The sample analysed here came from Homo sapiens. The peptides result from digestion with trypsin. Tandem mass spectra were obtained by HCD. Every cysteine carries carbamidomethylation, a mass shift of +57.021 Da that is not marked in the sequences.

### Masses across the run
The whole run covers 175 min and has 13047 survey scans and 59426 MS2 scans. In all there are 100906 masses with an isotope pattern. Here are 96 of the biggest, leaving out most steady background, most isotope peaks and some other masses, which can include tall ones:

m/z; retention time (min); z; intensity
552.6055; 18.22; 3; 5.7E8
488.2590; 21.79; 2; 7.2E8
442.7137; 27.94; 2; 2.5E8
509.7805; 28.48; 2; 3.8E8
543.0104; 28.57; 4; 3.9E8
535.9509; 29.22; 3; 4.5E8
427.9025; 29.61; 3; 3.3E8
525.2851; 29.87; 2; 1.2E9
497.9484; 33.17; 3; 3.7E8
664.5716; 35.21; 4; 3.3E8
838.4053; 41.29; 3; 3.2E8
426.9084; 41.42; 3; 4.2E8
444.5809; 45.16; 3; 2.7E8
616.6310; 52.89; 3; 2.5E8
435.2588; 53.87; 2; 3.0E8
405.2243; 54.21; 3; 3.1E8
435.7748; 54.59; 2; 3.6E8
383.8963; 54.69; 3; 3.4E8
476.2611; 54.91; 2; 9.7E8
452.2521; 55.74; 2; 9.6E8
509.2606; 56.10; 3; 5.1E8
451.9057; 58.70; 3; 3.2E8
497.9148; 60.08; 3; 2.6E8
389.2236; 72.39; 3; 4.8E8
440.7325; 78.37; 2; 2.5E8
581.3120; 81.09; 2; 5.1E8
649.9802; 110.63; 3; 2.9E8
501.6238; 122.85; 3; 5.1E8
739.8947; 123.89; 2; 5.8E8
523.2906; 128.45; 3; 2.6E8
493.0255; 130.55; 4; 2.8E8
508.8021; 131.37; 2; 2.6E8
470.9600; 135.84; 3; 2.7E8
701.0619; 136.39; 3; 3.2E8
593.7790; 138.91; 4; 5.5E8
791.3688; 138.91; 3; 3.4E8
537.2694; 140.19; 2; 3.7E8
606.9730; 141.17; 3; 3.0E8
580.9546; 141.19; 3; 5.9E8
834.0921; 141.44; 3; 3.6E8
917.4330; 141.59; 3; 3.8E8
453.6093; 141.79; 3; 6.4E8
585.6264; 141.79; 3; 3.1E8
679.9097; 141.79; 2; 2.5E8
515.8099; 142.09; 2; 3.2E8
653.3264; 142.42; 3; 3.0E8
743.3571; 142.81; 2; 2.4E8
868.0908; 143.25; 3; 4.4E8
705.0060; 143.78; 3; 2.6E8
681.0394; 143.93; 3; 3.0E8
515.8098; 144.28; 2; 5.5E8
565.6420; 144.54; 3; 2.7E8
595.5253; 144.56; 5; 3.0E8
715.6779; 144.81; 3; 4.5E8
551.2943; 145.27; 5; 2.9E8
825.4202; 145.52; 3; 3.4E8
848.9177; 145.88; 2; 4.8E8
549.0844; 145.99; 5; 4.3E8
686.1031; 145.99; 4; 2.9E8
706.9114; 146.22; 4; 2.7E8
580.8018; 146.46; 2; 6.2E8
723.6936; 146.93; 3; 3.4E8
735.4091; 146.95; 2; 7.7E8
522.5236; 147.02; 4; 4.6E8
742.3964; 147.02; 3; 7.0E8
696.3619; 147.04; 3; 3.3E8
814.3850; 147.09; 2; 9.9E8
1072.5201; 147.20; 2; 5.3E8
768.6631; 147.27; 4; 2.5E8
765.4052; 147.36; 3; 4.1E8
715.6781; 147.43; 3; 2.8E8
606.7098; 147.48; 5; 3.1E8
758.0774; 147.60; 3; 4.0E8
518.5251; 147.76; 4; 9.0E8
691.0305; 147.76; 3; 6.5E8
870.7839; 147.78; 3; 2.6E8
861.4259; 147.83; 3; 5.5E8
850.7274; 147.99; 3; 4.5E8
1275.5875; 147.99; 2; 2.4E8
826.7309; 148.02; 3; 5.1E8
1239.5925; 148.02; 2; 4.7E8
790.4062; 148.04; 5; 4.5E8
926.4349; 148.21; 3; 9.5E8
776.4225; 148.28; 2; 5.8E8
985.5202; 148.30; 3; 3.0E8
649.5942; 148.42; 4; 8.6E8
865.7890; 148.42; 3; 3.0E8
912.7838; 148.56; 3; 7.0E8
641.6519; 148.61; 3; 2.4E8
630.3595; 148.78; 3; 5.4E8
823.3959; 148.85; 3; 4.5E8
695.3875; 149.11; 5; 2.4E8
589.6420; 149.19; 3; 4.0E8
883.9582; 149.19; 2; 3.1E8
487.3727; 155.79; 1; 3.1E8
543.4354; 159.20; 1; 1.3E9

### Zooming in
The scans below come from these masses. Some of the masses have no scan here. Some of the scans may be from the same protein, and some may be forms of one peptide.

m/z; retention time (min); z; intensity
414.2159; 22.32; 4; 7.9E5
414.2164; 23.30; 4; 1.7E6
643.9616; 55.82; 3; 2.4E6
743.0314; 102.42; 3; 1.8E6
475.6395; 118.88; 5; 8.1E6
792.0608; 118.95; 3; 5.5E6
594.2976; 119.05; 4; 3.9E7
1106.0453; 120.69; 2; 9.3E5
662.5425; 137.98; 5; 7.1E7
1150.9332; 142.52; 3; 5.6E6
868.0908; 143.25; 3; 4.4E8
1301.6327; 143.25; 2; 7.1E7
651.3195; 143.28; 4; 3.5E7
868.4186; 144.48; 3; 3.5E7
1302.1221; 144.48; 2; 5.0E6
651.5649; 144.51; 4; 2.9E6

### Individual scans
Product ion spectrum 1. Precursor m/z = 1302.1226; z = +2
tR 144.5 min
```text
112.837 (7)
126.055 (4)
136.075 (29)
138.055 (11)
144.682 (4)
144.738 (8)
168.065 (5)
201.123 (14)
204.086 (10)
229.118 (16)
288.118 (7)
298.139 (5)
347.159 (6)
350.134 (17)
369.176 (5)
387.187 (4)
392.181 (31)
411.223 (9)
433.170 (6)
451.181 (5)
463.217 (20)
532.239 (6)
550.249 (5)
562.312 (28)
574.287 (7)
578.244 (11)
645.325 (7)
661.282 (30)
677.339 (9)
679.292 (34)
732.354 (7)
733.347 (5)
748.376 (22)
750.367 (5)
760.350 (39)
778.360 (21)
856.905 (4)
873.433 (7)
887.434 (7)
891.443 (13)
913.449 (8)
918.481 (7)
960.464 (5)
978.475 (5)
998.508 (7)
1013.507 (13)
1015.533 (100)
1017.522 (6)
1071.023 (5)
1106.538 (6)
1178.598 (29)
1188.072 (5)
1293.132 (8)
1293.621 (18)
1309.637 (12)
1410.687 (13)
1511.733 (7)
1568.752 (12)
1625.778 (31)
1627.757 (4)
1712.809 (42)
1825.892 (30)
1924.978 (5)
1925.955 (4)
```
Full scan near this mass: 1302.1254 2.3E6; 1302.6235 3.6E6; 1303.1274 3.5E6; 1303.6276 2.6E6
Best match: DLYAN(deam)TVLSGGTTMYPGIADRMQK (very strong, 99%)
Protein: Actin, cytoplasmic 2 (ACTG1, P63261) (or a close relative)
Fragment ions: 1015.533 [y9], 1712.809 [y16], 760.350 [b7-H2O], 679.292 [b6], 1625.778 [y15], 392.181 [b3], 661.282 [b6-H2O], 1825.892 [y17], 1178.598 [y10], 136.075 [imm(Y)], 562.312 [y4], 748.376 [y6], 778.360 [b7], 463.217 [b4], 1293.621 [parent-NH3^2+], 350.134 [internal-YAN(deam)], 229.118 [b2], 201.123 [a2], 891.443 [b8], 1013.507 [y19^2+], 1410.687 [y12], 1309.637 [y11], 1568.752 [y14], 578.244 [b5], 677.339 [y5], 913.449 [y17^2+], 873.433 [b8-H2O], 1511.733 [y13], 918.481 [y8], 998.508 [y9-NH3], 288.118 [internal-AN(deam)T], 1106.538 [y21^2+], 978.475 [b9], 750.367 [a7], 451.181 [internal-YAN(deam)T], 960.464 [b9-H2O], 1188.072 [y22^2+], 1071.023 [y20^2+], 550.249 [a5], 387.187 [internal-AN(deam)TV], 856.905 [y16^2+]

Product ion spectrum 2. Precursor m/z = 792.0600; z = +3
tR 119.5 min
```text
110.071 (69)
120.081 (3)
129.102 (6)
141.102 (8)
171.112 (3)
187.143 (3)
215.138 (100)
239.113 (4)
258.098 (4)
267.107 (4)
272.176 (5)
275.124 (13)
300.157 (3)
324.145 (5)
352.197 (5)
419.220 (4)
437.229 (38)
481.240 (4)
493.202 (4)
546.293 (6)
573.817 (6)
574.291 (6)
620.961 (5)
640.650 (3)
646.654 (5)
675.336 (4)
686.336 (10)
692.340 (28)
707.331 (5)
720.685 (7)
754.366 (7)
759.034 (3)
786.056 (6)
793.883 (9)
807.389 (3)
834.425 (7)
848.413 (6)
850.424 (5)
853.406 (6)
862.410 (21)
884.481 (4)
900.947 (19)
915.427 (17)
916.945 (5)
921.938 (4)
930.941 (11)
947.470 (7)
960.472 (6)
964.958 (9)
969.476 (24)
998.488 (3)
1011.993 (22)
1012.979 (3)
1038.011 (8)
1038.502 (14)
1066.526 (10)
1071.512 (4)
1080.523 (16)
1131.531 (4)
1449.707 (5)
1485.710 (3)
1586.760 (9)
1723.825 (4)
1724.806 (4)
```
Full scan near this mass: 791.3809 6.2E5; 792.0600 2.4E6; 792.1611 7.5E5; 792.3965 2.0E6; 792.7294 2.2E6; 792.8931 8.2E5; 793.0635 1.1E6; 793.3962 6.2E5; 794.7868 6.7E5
Best match: IWHHTFYNELRVAPEEHPV (very strong, 99%)
Protein: Actin, cytoplasmic 2 (ACTG1, P63261) (or a close relative)
Fragment ions: 215.138 [y2], 110.071 [imm(H)], 437.229 [b3], 692.340 [y17^3+], 969.476 [y16^2+], 1011.993 [b16^2+], 900.947 [y15^2+], 1080.523 [b17^2+], 275.124 [internal-HH], 1038.011 [y17^2+], 834.425 [b13^2+], 947.470 [b15^2+], 754.366 [y18^3+], 546.293 [a4], 573.817 [y10^2+], 786.056 [parent-H2O^3+], 574.291 [b4], 960.472 [y16-H2O^2+], 646.654 [y16^3+], 324.145 [internal-WH], 272.176 [a2], 850.424 [y14^2+], 707.331 [y6], 352.197 [y3], 239.113 [internal-HT], 419.220 [b3-H2O], 481.240 [y4], 493.202 [internal-PEEH], 1071.512 [b17-H2O^2+], 267.107 [internal-EH], 675.336 [b5], 120.081 [imm(F)], 171.112 [internal-VA]

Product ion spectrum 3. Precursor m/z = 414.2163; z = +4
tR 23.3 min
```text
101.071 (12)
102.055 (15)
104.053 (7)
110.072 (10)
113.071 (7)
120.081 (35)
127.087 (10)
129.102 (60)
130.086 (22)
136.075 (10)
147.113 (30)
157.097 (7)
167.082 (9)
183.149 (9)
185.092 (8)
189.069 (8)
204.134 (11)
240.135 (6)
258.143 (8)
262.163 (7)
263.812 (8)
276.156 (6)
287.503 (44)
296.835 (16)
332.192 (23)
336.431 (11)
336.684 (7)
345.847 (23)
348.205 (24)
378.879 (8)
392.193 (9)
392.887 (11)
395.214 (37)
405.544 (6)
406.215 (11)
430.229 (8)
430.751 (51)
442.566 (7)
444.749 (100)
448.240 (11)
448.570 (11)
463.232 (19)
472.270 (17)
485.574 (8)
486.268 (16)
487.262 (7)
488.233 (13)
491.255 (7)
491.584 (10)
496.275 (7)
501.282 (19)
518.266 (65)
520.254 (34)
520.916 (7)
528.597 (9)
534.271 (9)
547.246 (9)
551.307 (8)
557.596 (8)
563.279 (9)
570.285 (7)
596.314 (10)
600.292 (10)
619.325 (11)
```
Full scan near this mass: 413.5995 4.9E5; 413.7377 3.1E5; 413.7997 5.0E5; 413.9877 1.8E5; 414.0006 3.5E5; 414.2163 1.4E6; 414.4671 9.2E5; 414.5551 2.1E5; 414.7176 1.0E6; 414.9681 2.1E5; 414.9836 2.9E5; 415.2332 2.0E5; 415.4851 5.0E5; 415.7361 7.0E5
Best match: GRPRHQGVM(ox)VGMGQK (very strong, 99%)
Protein: Actin, cytoplasmic 2 (ACTG1, P63261) (or a close relative)
Fragment ions: 444.749 [b8^2+], 518.266 [b9^2+], 129.102 [y1-H2O], 395.214 [b7^2+], 520.254 [y5], 147.113 [y1], 332.192 [y3], 345.847 [b9^3+], 130.086 [y1-NH3], 463.232 [y4], 296.835 [b8^3+], 101.071 [imm(Q)], 619.325 [y6], 596.314 [b11^2+], 110.072 [imm(H)], 189.069 [internal-GM], 263.812 [b7^3+], 258.143 [y2-NH3], 104.053 [imm(M)], 157.097 [internal-GV]

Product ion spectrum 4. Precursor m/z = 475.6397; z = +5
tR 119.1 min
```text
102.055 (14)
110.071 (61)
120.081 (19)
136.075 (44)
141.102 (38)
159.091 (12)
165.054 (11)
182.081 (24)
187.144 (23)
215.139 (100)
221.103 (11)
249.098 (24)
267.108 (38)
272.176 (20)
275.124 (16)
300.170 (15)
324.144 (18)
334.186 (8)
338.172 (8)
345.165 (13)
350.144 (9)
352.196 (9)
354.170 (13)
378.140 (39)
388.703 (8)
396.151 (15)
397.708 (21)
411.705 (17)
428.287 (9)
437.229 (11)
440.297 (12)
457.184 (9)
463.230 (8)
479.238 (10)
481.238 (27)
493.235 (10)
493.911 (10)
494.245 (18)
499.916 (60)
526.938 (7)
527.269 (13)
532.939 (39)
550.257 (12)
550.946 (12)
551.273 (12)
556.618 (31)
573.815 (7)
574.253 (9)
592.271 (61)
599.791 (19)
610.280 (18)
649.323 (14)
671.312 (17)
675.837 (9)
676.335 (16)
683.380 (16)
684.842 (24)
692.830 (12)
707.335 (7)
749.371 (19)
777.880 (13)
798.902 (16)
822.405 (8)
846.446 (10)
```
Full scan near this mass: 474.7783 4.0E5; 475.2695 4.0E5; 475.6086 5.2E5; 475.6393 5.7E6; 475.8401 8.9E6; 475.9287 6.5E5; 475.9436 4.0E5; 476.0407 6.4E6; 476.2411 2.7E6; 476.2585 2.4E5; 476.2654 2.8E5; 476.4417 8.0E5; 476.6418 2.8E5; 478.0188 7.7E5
Same neutral mass as scan 2, at another charge and at about the same time. Shared peaks include that scan's b3, y2, y3, y4, y6 and y10^2+.
Best match: IWHHTFYNELRVAPEEHPV (very strong, 99%)
Protein: Actin, cytoplasmic 2 (ACTG1, P63261) (or a close relative)
Fragment ions: 215.139 [y2], 592.271 [y5-H2O], 110.071 [imm(H)], 499.916 [b11^3+], 136.075 [imm(Y)], 532.939 [b12^3+], 378.140 [internal-EEH-H2O], 267.108 [internal-EH], 556.618 [b13^3+], 481.238 [y4], 249.098 [internal-EH-H2O], 272.176 [a2], 120.081 [imm(F)], 749.371 [b11^2+], 610.280 [y5], 324.144 [internal-WH], 411.705 [b6^2+], 275.124 [internal-HH], 798.902 [b12^2+], 396.151 [internal-EEH], 300.170 [b2], 102.055 [imm(E)], 345.165 [y6-H2O^2+], 354.170 [y6^2+], 550.257 [b8^2+], 159.091 [imm(W)], 440.297 [internal-LRVA], 437.229 [b3], 493.235 [b7^2+], 352.196 [y3], 822.405 [b6], 338.172 [b5^2+], 463.230 [y4-H2O], 334.186 [y3-H2O], 707.335 [y6], 573.815 [y10^2+]

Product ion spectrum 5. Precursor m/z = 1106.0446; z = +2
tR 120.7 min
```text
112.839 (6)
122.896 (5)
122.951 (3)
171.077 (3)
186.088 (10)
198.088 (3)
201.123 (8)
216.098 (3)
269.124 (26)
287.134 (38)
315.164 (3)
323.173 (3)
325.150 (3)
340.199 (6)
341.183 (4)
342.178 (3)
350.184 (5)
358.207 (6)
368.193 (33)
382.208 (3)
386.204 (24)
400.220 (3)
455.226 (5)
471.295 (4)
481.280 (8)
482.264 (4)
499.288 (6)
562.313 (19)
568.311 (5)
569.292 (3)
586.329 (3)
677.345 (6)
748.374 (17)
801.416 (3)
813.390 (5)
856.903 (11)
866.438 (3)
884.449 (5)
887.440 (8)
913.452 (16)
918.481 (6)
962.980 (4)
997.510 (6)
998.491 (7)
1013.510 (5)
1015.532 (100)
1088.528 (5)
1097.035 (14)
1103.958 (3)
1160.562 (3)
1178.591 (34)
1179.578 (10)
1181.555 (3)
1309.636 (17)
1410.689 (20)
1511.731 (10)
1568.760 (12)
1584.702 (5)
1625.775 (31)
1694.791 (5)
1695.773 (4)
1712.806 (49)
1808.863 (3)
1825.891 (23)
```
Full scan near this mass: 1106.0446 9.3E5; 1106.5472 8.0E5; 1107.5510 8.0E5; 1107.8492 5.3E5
Relative to scan 1, the neutral mass is about 392.16 Da lighter. Recurring here: scan 1's y13, y14, y15, y16, y16^2+, y17, y17^2+ and y19^2+. Shifted by that mass: scan 1's b5 to 186.088 (b2 here), b6 to 287.134 (b3 here), b7 to 386.204 (b4 here), b8 to 499.288 (b5 here).
Best match: ANTVLSGGTTMYPGIADRMQK (very strong, 99%)
Protein: Actin, cytoplasmic 2 (ACTG1, P63261) (or a close relative)
Fragment ions: 1015.532 [y9], 1712.806 [y16], 287.134 [b3], 1178.591 [y10], 368.193 [b4-H2O], 1625.775 [y15], 269.124 [b3-H2O], 386.204 [b4], 1825.891 [y17], 1410.689 [y12], 562.313 [y4], 1309.636 [y11], 748.374 [y6], 913.452 [y17^2+], 1097.035 [parent-H2O^2+], 1568.760 [y14], 856.903 [y16^2+], 186.088 [b2], 1511.731 [y13], 201.123 [internal-TV], 481.280 [b5-H2O], 358.207 [a4], 499.288 [b5], 997.510 [y9-H2O], 918.481 [y8], 677.345 [y5], 568.311 [b6-H2O], 1694.791 [y16-H2O], 884.449 [b10-H2O], 1013.510 [y19^2+], 813.390 [y15^2+], 962.980 [y18^2+], 471.295 [a5], 482.264 [b5-NH3], 1695.773 [y16-NH3], 1808.863 [y17-NH3], 801.416 [b9], 315.164 [internal-NTV], 198.088 [internal-NT-H2O], 216.098 [internal-NT], 569.292 [b6-NH3]

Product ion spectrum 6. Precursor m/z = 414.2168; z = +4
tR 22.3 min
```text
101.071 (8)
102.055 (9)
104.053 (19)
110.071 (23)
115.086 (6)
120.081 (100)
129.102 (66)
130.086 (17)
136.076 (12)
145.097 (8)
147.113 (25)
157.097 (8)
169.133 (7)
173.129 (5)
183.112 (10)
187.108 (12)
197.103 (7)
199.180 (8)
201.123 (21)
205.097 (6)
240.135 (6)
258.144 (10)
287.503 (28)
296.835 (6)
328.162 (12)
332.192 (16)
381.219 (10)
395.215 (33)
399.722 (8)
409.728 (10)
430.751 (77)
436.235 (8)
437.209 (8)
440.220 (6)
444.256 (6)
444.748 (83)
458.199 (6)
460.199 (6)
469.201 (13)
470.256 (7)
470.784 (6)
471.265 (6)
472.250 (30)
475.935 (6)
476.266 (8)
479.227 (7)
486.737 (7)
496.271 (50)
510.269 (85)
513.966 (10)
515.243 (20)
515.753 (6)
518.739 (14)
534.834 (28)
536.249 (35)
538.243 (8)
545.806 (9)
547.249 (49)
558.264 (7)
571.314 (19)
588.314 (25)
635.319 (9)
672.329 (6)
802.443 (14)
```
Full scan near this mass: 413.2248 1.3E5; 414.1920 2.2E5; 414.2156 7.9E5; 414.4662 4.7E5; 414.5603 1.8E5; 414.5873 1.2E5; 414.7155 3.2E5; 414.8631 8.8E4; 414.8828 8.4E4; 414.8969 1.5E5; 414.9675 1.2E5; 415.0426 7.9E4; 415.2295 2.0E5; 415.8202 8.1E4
The same precursor as scan 3. A modification may sit on another residue here, which would move the fragments between the two sites. The peaks in common include scan 3's b7^2+, b8^2+, b8^3+, y1 and y3.
Best match: GRPRHQGVMVGM(ox)GQK (very strong, 99%)
Protein: Actin, cytoplasmic 2 (ACTG1, P63261) (or a close relative)
Fragment ions: 510.269 [b9^2+], 444.748 [b8^2+], 129.102 [y1-H2O], 536.249 [y5], 395.215 [b7^2+], 472.250 [y5-CH4SO], 588.314 [b11^2+], 147.113 [y1], 110.071 [imm(H)], 104.053 [imm(M)], 130.086 [y1-NH3], 332.192 [y3], 258.144 [y2-NH3], 635.319 [y6], 436.235 [b8-NH3^2+], 101.071 [imm(Q)], 479.227 [y4], 197.103 [b2-NH3], 296.835 [b8^3+]

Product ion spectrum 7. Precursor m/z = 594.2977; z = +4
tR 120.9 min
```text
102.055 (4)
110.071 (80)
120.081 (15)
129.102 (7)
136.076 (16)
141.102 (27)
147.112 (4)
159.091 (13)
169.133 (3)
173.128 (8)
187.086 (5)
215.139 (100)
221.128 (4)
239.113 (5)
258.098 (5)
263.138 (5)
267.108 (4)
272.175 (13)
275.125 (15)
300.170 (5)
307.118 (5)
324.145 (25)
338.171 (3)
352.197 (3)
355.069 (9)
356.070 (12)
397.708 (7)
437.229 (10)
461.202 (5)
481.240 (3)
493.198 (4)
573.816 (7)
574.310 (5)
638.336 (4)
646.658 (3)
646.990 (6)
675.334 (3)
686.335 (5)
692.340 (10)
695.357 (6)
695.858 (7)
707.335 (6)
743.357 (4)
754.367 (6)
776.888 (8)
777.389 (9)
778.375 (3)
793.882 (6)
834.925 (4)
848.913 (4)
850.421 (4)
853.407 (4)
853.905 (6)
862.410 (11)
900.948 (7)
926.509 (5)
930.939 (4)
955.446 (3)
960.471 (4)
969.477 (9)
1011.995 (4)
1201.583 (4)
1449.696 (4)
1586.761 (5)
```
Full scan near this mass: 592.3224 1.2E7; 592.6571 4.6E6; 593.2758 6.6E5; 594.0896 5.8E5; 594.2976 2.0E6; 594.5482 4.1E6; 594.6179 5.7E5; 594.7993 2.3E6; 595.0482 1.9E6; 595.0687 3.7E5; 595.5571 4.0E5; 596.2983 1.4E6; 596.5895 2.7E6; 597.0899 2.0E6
The same neutral mass as scan 4, in a different charge state, but 2 min later. Shared peaks include scan 4's b2, b3, b5^2+, y2, y3, y4, y6 and y10^2+.
Best match: IWHHTFYNELRVAPEEHPV (very strong, 99%)
Protein: Actin, cytoplasmic 2 (ACTG1, P63261) (or a close relative)
Fragment ions: 215.139 [y2], 110.071 [imm(H)], 324.145 [internal-WH], 136.076 [imm(Y)], 275.125 [internal-HH], 120.081 [imm(F)], 159.091 [imm(W)], 272.175 [a2], 437.229 [b3], 692.340 [y17^3+], 969.477 [y16^2+], 777.389 [y13^2+ isotope], 776.888 [y13^2+], 900.948 [y15^2+], 573.816 [y10^2+], 695.858 [y12^2+ isotope], 695.357 [y12^2+], 707.335 [y6], 754.367 [y18^3+], 646.990 [y16^3+ isotope], 300.170 [b2], 461.202 [internal-WHH], 239.113 [internal-HT], 267.108 [internal-EH], 850.421 [y14^2+], 102.055 [imm(E)], 1011.995 [b16^2+], 960.471 [y16-H2O^2+], 638.336 [y11^2+], 352.197 [y3], 646.658 [y16^3+], 338.171 [b5^2+], 778.375 [y7], 481.240 [y4], 675.334 [b5]

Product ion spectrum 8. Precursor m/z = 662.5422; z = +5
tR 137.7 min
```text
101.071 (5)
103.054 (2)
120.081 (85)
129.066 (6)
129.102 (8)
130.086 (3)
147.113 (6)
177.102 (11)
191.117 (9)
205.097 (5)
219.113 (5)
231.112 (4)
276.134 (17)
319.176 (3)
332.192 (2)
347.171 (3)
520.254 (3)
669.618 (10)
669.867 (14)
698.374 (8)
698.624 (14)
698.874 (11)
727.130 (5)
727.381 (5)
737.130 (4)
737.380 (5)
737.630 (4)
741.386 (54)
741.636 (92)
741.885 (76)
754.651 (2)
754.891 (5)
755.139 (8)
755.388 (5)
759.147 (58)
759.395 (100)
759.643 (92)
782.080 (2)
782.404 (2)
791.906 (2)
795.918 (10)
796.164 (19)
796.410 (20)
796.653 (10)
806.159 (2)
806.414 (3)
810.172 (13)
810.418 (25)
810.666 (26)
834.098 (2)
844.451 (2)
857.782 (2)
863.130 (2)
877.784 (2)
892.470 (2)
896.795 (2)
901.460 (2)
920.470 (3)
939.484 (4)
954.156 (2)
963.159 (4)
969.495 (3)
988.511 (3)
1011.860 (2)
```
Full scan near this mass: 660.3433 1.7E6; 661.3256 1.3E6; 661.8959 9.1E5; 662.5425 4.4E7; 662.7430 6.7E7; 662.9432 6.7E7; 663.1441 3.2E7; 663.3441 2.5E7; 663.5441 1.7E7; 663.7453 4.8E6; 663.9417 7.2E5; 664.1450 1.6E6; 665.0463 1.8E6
Relative to scan 3, the neutral mass is about 1654.84 Da heavier. Shared peaks include scan 3's y1, y3 and y5.
Best match: AGFAGDDAPRAVFPSIVGRPRHQGVMVGMGQK (weak, 60%)
Protein: Actin, cytoplasmic 2 (ACTG1, P63261) (or a close relative), if the peptide is right
Fragment ions: 120.081 [imm(F)], 276.134 [b3], 129.102 [y1-H2O], 147.113 [y1], 129.066 [b2], 101.071 [a2], 130.086 [y1-NH3], 520.254 [y5], 319.176 [a4], 347.171 [b4], 332.192 [y3], 1011.860 [y29^3+], 782.404 [y14-NH3^2+]

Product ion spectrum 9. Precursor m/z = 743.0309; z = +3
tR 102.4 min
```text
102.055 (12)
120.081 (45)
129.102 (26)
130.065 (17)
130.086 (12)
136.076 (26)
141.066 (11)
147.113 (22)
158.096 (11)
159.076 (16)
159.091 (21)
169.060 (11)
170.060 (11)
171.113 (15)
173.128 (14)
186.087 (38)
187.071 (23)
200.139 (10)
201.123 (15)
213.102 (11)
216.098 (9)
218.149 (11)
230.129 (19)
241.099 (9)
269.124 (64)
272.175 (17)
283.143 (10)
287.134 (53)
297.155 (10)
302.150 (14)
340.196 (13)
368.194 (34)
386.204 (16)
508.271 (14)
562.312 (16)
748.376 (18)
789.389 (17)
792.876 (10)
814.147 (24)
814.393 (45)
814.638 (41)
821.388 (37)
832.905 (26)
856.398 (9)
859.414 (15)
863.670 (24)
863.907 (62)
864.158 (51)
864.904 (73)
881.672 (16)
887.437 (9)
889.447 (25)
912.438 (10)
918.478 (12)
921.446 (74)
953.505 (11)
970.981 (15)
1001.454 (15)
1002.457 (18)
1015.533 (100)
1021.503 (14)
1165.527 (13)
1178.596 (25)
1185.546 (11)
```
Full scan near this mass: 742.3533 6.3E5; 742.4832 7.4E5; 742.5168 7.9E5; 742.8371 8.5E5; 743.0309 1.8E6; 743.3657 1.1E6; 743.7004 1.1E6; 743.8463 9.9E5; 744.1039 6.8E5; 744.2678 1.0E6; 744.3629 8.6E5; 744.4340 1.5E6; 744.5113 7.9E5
Compared with scan 5, the neutral mass is about 16.00 Da heavier. Recurring here: that scan's b2, b3, b4, y4, y6, y8, y9 and y10. Moved by the same mass, divided by the ion's charge: scan 5's y15^2+ to 821.388, y16^2+ to 864.904, y17^2+ to 921.446, y18^2+ to 970.981, y19^2+ to 1021.503.
Best match: ANTVLSGGTTM(ox)YPGIADRMQK (very strong, 99%)
Protein: Actin, cytoplasmic 2 (ACTG1, P63261) (or a close relative)
Fragment ions: 1015.533 [y9], 921.446 [y17^2+], 864.904 [y16^2+], 269.124 [b3-H2O], 287.134 [b3], 186.087 [b2], 821.388 [y15^2+], 368.194 [b4-H2O], 832.905 [y16-CH4SO^2+], 136.076 [imm(Y)], 129.102 [y1-H2O], 1178.596 [y10], 889.447 [y17-CH4SO^2+], 187.071 [internal-AD], 147.113 [y1], 748.376 [y6], 789.389 [y15-CH4SO^2+], 562.312 [y4], 159.076 [internal-GT], 386.204 [b4], 970.981 [y18^2+], 201.123 [internal-TV], 171.113 [internal-GI], 1021.503 [y19^2+], 173.128 [internal-TV-CO], 508.271 [y9^2+], 130.086 [y1-NH3], 918.478 [y8], 169.060 [b2-NH3], 141.066 [internal-GT-H2O], 792.876 [y14^2+], 912.438 [y17-H2O^2+], 856.398 [y16-NH3^2+], 216.098 [internal-NT]

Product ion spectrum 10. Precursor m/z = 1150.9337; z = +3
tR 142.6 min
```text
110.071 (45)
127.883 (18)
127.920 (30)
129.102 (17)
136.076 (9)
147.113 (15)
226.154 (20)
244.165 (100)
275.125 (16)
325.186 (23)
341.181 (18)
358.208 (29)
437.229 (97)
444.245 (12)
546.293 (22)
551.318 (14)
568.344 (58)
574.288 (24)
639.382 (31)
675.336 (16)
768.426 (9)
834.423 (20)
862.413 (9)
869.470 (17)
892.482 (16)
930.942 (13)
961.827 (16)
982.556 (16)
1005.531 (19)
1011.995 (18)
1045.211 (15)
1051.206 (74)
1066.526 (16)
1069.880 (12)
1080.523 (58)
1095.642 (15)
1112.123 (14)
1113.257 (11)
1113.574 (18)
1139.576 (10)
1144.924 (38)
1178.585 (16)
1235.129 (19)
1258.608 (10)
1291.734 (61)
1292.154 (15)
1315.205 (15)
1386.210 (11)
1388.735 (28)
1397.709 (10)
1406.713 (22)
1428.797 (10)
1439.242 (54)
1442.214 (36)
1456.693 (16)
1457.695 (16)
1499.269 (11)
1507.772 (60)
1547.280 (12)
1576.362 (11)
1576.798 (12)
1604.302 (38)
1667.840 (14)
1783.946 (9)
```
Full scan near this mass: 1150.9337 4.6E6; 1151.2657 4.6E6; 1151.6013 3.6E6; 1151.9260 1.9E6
Against scan 4, this peptide measures about 1076.62 Da heavier. Shared peaks include that scan's b3. Moved by the same mass, divided by the ion's charge: scan 4's y6 to 1783.946 (y16 here), y6^2+ to 892.482 (y16^2+ here), y10^2+ to 1112.123 (y20^2+ here).
Best match: IWHHTFYNELRVAPEEHPVLLTEAPLNPK (very strong, 99%)
Protein: Actin, cytoplasmic 2 (ACTG1, P63261) (or a close relative)
Fragment ions: 244.165 [y2], 437.229 [b3], 1080.523 [b17^2+], 568.344 [y5], 110.071 [imm(H)], 1144.924 [parent-H2O^3+], 639.382 [y6], 358.208 [y3], 1388.735 [y24^2+], 574.288 [b4], 325.186 [internal-PLN], 546.293 [a4], 1406.713 [b23^2+], 834.423 [b13^2+], 226.154 [y2-H2O], 1235.129 [b20^2+], 1005.531 [y26^3+], 1011.995 [b16^2+], 341.181 [y3-NH3], 129.102 [y1-H2O], 869.470 [y8], 892.482 [y16^2+], 982.556 [y9], 275.125 [internal-HH], 1178.585 [b19^2+], 675.336 [b5], 147.113 [y1], 1315.205 [y23^2+], 1095.642 [y10], 551.318 [y5-NH3], 1112.123 [y20^2+], 1667.840 [b13], 1499.269 [y26-NH3^2+], 1397.709 [b23-H2O^2+], 768.426 [y7], 136.076 [imm(Y)], 1783.946 [y16]

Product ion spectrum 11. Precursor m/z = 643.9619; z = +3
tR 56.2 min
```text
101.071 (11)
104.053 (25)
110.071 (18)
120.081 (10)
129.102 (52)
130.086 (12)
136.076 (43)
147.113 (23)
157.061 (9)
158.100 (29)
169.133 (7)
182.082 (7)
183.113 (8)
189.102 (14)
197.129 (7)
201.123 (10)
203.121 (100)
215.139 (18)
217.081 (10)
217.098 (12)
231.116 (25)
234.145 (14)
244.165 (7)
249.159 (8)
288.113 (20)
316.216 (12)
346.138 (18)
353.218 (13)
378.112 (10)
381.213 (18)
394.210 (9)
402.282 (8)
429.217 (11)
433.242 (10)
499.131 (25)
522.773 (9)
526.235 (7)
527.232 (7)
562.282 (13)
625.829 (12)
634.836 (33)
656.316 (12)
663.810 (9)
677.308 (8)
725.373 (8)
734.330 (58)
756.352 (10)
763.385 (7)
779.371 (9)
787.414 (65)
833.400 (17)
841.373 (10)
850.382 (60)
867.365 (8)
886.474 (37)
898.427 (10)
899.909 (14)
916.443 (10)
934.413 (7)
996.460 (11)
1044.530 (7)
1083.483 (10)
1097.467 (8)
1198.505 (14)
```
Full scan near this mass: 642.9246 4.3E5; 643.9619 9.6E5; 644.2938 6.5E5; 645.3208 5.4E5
Best match: MVGMGQKDSYVGDEAQSK (very strong, 99%)
Protein: Actin, cytoplasmic 2 (ACTG1, P63261) (or a close relative)
Fragment ions: 203.121 [a2], 850.382 [y16^2+], 734.330 [y7], 129.102 [y1-H2O], 136.076 [imm(Y)], 231.116 [b2], 104.053 [imm(M)], 147.113 [y1], 833.400 [y8], 1198.505 [y11], 234.145 [y2], 899.909 [y17^2+], 562.282 [y5], 130.086 [y1-NH3], 996.460 [y9], 101.071 [imm(Q)], 1083.483 [y10], 756.352 [y14^2+], 841.373 [y16-H2O^2+], 433.242 [y4], 663.810 [y12^2+], 1097.467 [b10], 677.308 [y6], 934.413 [b9]

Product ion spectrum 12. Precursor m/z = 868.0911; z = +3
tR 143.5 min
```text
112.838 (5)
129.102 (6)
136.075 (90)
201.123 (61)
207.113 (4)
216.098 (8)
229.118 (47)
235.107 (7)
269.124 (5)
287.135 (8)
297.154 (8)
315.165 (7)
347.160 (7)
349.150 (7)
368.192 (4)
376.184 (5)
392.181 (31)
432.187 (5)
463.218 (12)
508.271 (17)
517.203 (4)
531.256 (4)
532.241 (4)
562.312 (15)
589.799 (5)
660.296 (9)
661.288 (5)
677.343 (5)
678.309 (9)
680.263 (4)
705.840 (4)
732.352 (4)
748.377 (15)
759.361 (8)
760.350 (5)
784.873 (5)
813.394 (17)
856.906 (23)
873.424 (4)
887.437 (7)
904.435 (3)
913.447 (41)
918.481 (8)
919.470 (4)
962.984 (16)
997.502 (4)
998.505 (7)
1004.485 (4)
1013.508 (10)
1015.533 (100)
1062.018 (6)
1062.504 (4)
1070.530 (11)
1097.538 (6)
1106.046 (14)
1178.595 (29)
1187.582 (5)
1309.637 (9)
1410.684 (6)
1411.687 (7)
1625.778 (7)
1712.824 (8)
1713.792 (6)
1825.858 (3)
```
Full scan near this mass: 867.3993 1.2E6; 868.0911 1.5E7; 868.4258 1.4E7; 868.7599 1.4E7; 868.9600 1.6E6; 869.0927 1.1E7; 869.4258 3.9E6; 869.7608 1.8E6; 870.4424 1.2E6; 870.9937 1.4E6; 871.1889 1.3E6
Relative to scan 1, this peptide measures about 0.98 Da lighter. Shared peaks include that scan's y9, y10, y11, y12, y15, y16^2+, y17^2+ and y19^2+. Shifted by that mass, divided by the ion's charge: that scan's b6 to 678.309, y20^2+ to 1070.530, y21^2+ to 1106.046, y22^2+ to 1187.582.
Best match: DLYANTVLSGGTTMYPGIADRMQK (very strong, 99%)
Protein: Actin, cytoplasmic 2 (ACTG1, P63261) (or a close relative)
Fragment ions: 1015.533 [y9], 136.075 [imm(Y)], 201.123 [a2], 229.118 [b2], 913.447 [y17^2+], 392.181 [b3], 1178.595 [y10], 856.906 [y16^2+], 508.271 [y9^2+], 813.394 [y15^2+], 962.984 [y18^2+], 562.312 [y4], 748.377 [y6], 1106.046 [y21^2+], 463.218 [b4], 1070.530 [y20^2+], 1013.508 [y19^2+], 1309.637 [y11], 678.309 [b6], 660.296 [b6-H2O], 287.135 [internal-ANT], 216.098 [internal-NT], 918.481 [y8], 759.361 [b7-H2O], 297.154 [internal-NTV-H2O], 998.505 [y9-NH3], 349.150 [internal-YAN], 315.165 [internal-NTV], 1411.687 [y12 isotope], 235.107 [internal-YA], 1625.778 [y15], 1410.684 [y12], 1062.018 [y20-NH3^2+], 1097.538 [y21-NH3^2+], 129.102 [y1-H2O], 661.288 [b6-NH3], 677.343 [y5], 589.799 [y10^2+], 1187.582 [y22^2+], 269.124 [internal-ANT-H2O], 784.873 [y14^2+], 760.350 [b7-NH3], 207.113 [internal-YA-CO], 705.840 [y12^2+]

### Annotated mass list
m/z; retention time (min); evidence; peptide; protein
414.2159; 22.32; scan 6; GRPRHQGVMVGM(ox)GQK; ACTG1 (or a close relative)
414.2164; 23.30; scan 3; GRPRHQGVM(ox)VGMGQK; ACTG1 (or a close relative)
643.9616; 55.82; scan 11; MVGMGQKDSYVGDEAQSK; ACTG1 (or a close relative)
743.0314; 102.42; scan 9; ANTVLSGGTTM(ox)YPGIADRMQK; ACTG1 (or a close relative)
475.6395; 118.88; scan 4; IWHHTFYNELRVAPEEHPV; ACTG1 (or a close relative)
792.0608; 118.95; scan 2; IWHHTFYNELRVAPEEHPV; ACTG1 (or a close relative)
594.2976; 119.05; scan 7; IWHHTFYNELRVAPEEHPV; ACTG1 (or a close relative)
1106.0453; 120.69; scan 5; ANTVLSGGTTMYPGIADRMQK; ACTG1 (or a close relative)
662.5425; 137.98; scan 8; AGFAGDDAPRAVFPSIVGRPRHQGVMVGMGQK (uncertain); ACTG1 (or a close relative), if the peptide is right
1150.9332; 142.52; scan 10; IWHHTFYNELRVAPEEHPVLLTEAPLNPK; ACTG1 (or a close relative)
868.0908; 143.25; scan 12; DLYANTVLSGGTTMYPGIADRMQK; ACTG1 (or a close relative)
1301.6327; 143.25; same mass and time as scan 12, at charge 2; DLYANTVLSGGTTMYPGIADRMQK; ACTG1 (or a close relative)
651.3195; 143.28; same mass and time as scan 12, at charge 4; DLYANTVLSGGTTMYPGIADRMQK; ACTG1 (or a close relative)
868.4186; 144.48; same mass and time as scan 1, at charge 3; DLYAN(deam)TVLSGGTTMYPGIADRMQK; ACTG1 (or a close relative)
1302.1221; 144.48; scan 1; DLYAN(deam)TVLSGGTTMYPGIADRMQK; ACTG1 (or a close relative)
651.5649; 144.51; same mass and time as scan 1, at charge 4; DLYAN(deam)TVLSGGTTMYPGIADRMQK; ACTG1 (or a close relative)

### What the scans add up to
- Scans 1, 2, 3, 4, 5, 6, 7, 9, 10, 11 and 12: 6 peptides of Actin, cytoplasmic 2 (ACTG1, P63261). These scans cover residues 36-61, 85-113 and 292-315 of its 375 residues. Each could also come from a close relative. Scan 8 may belong here too.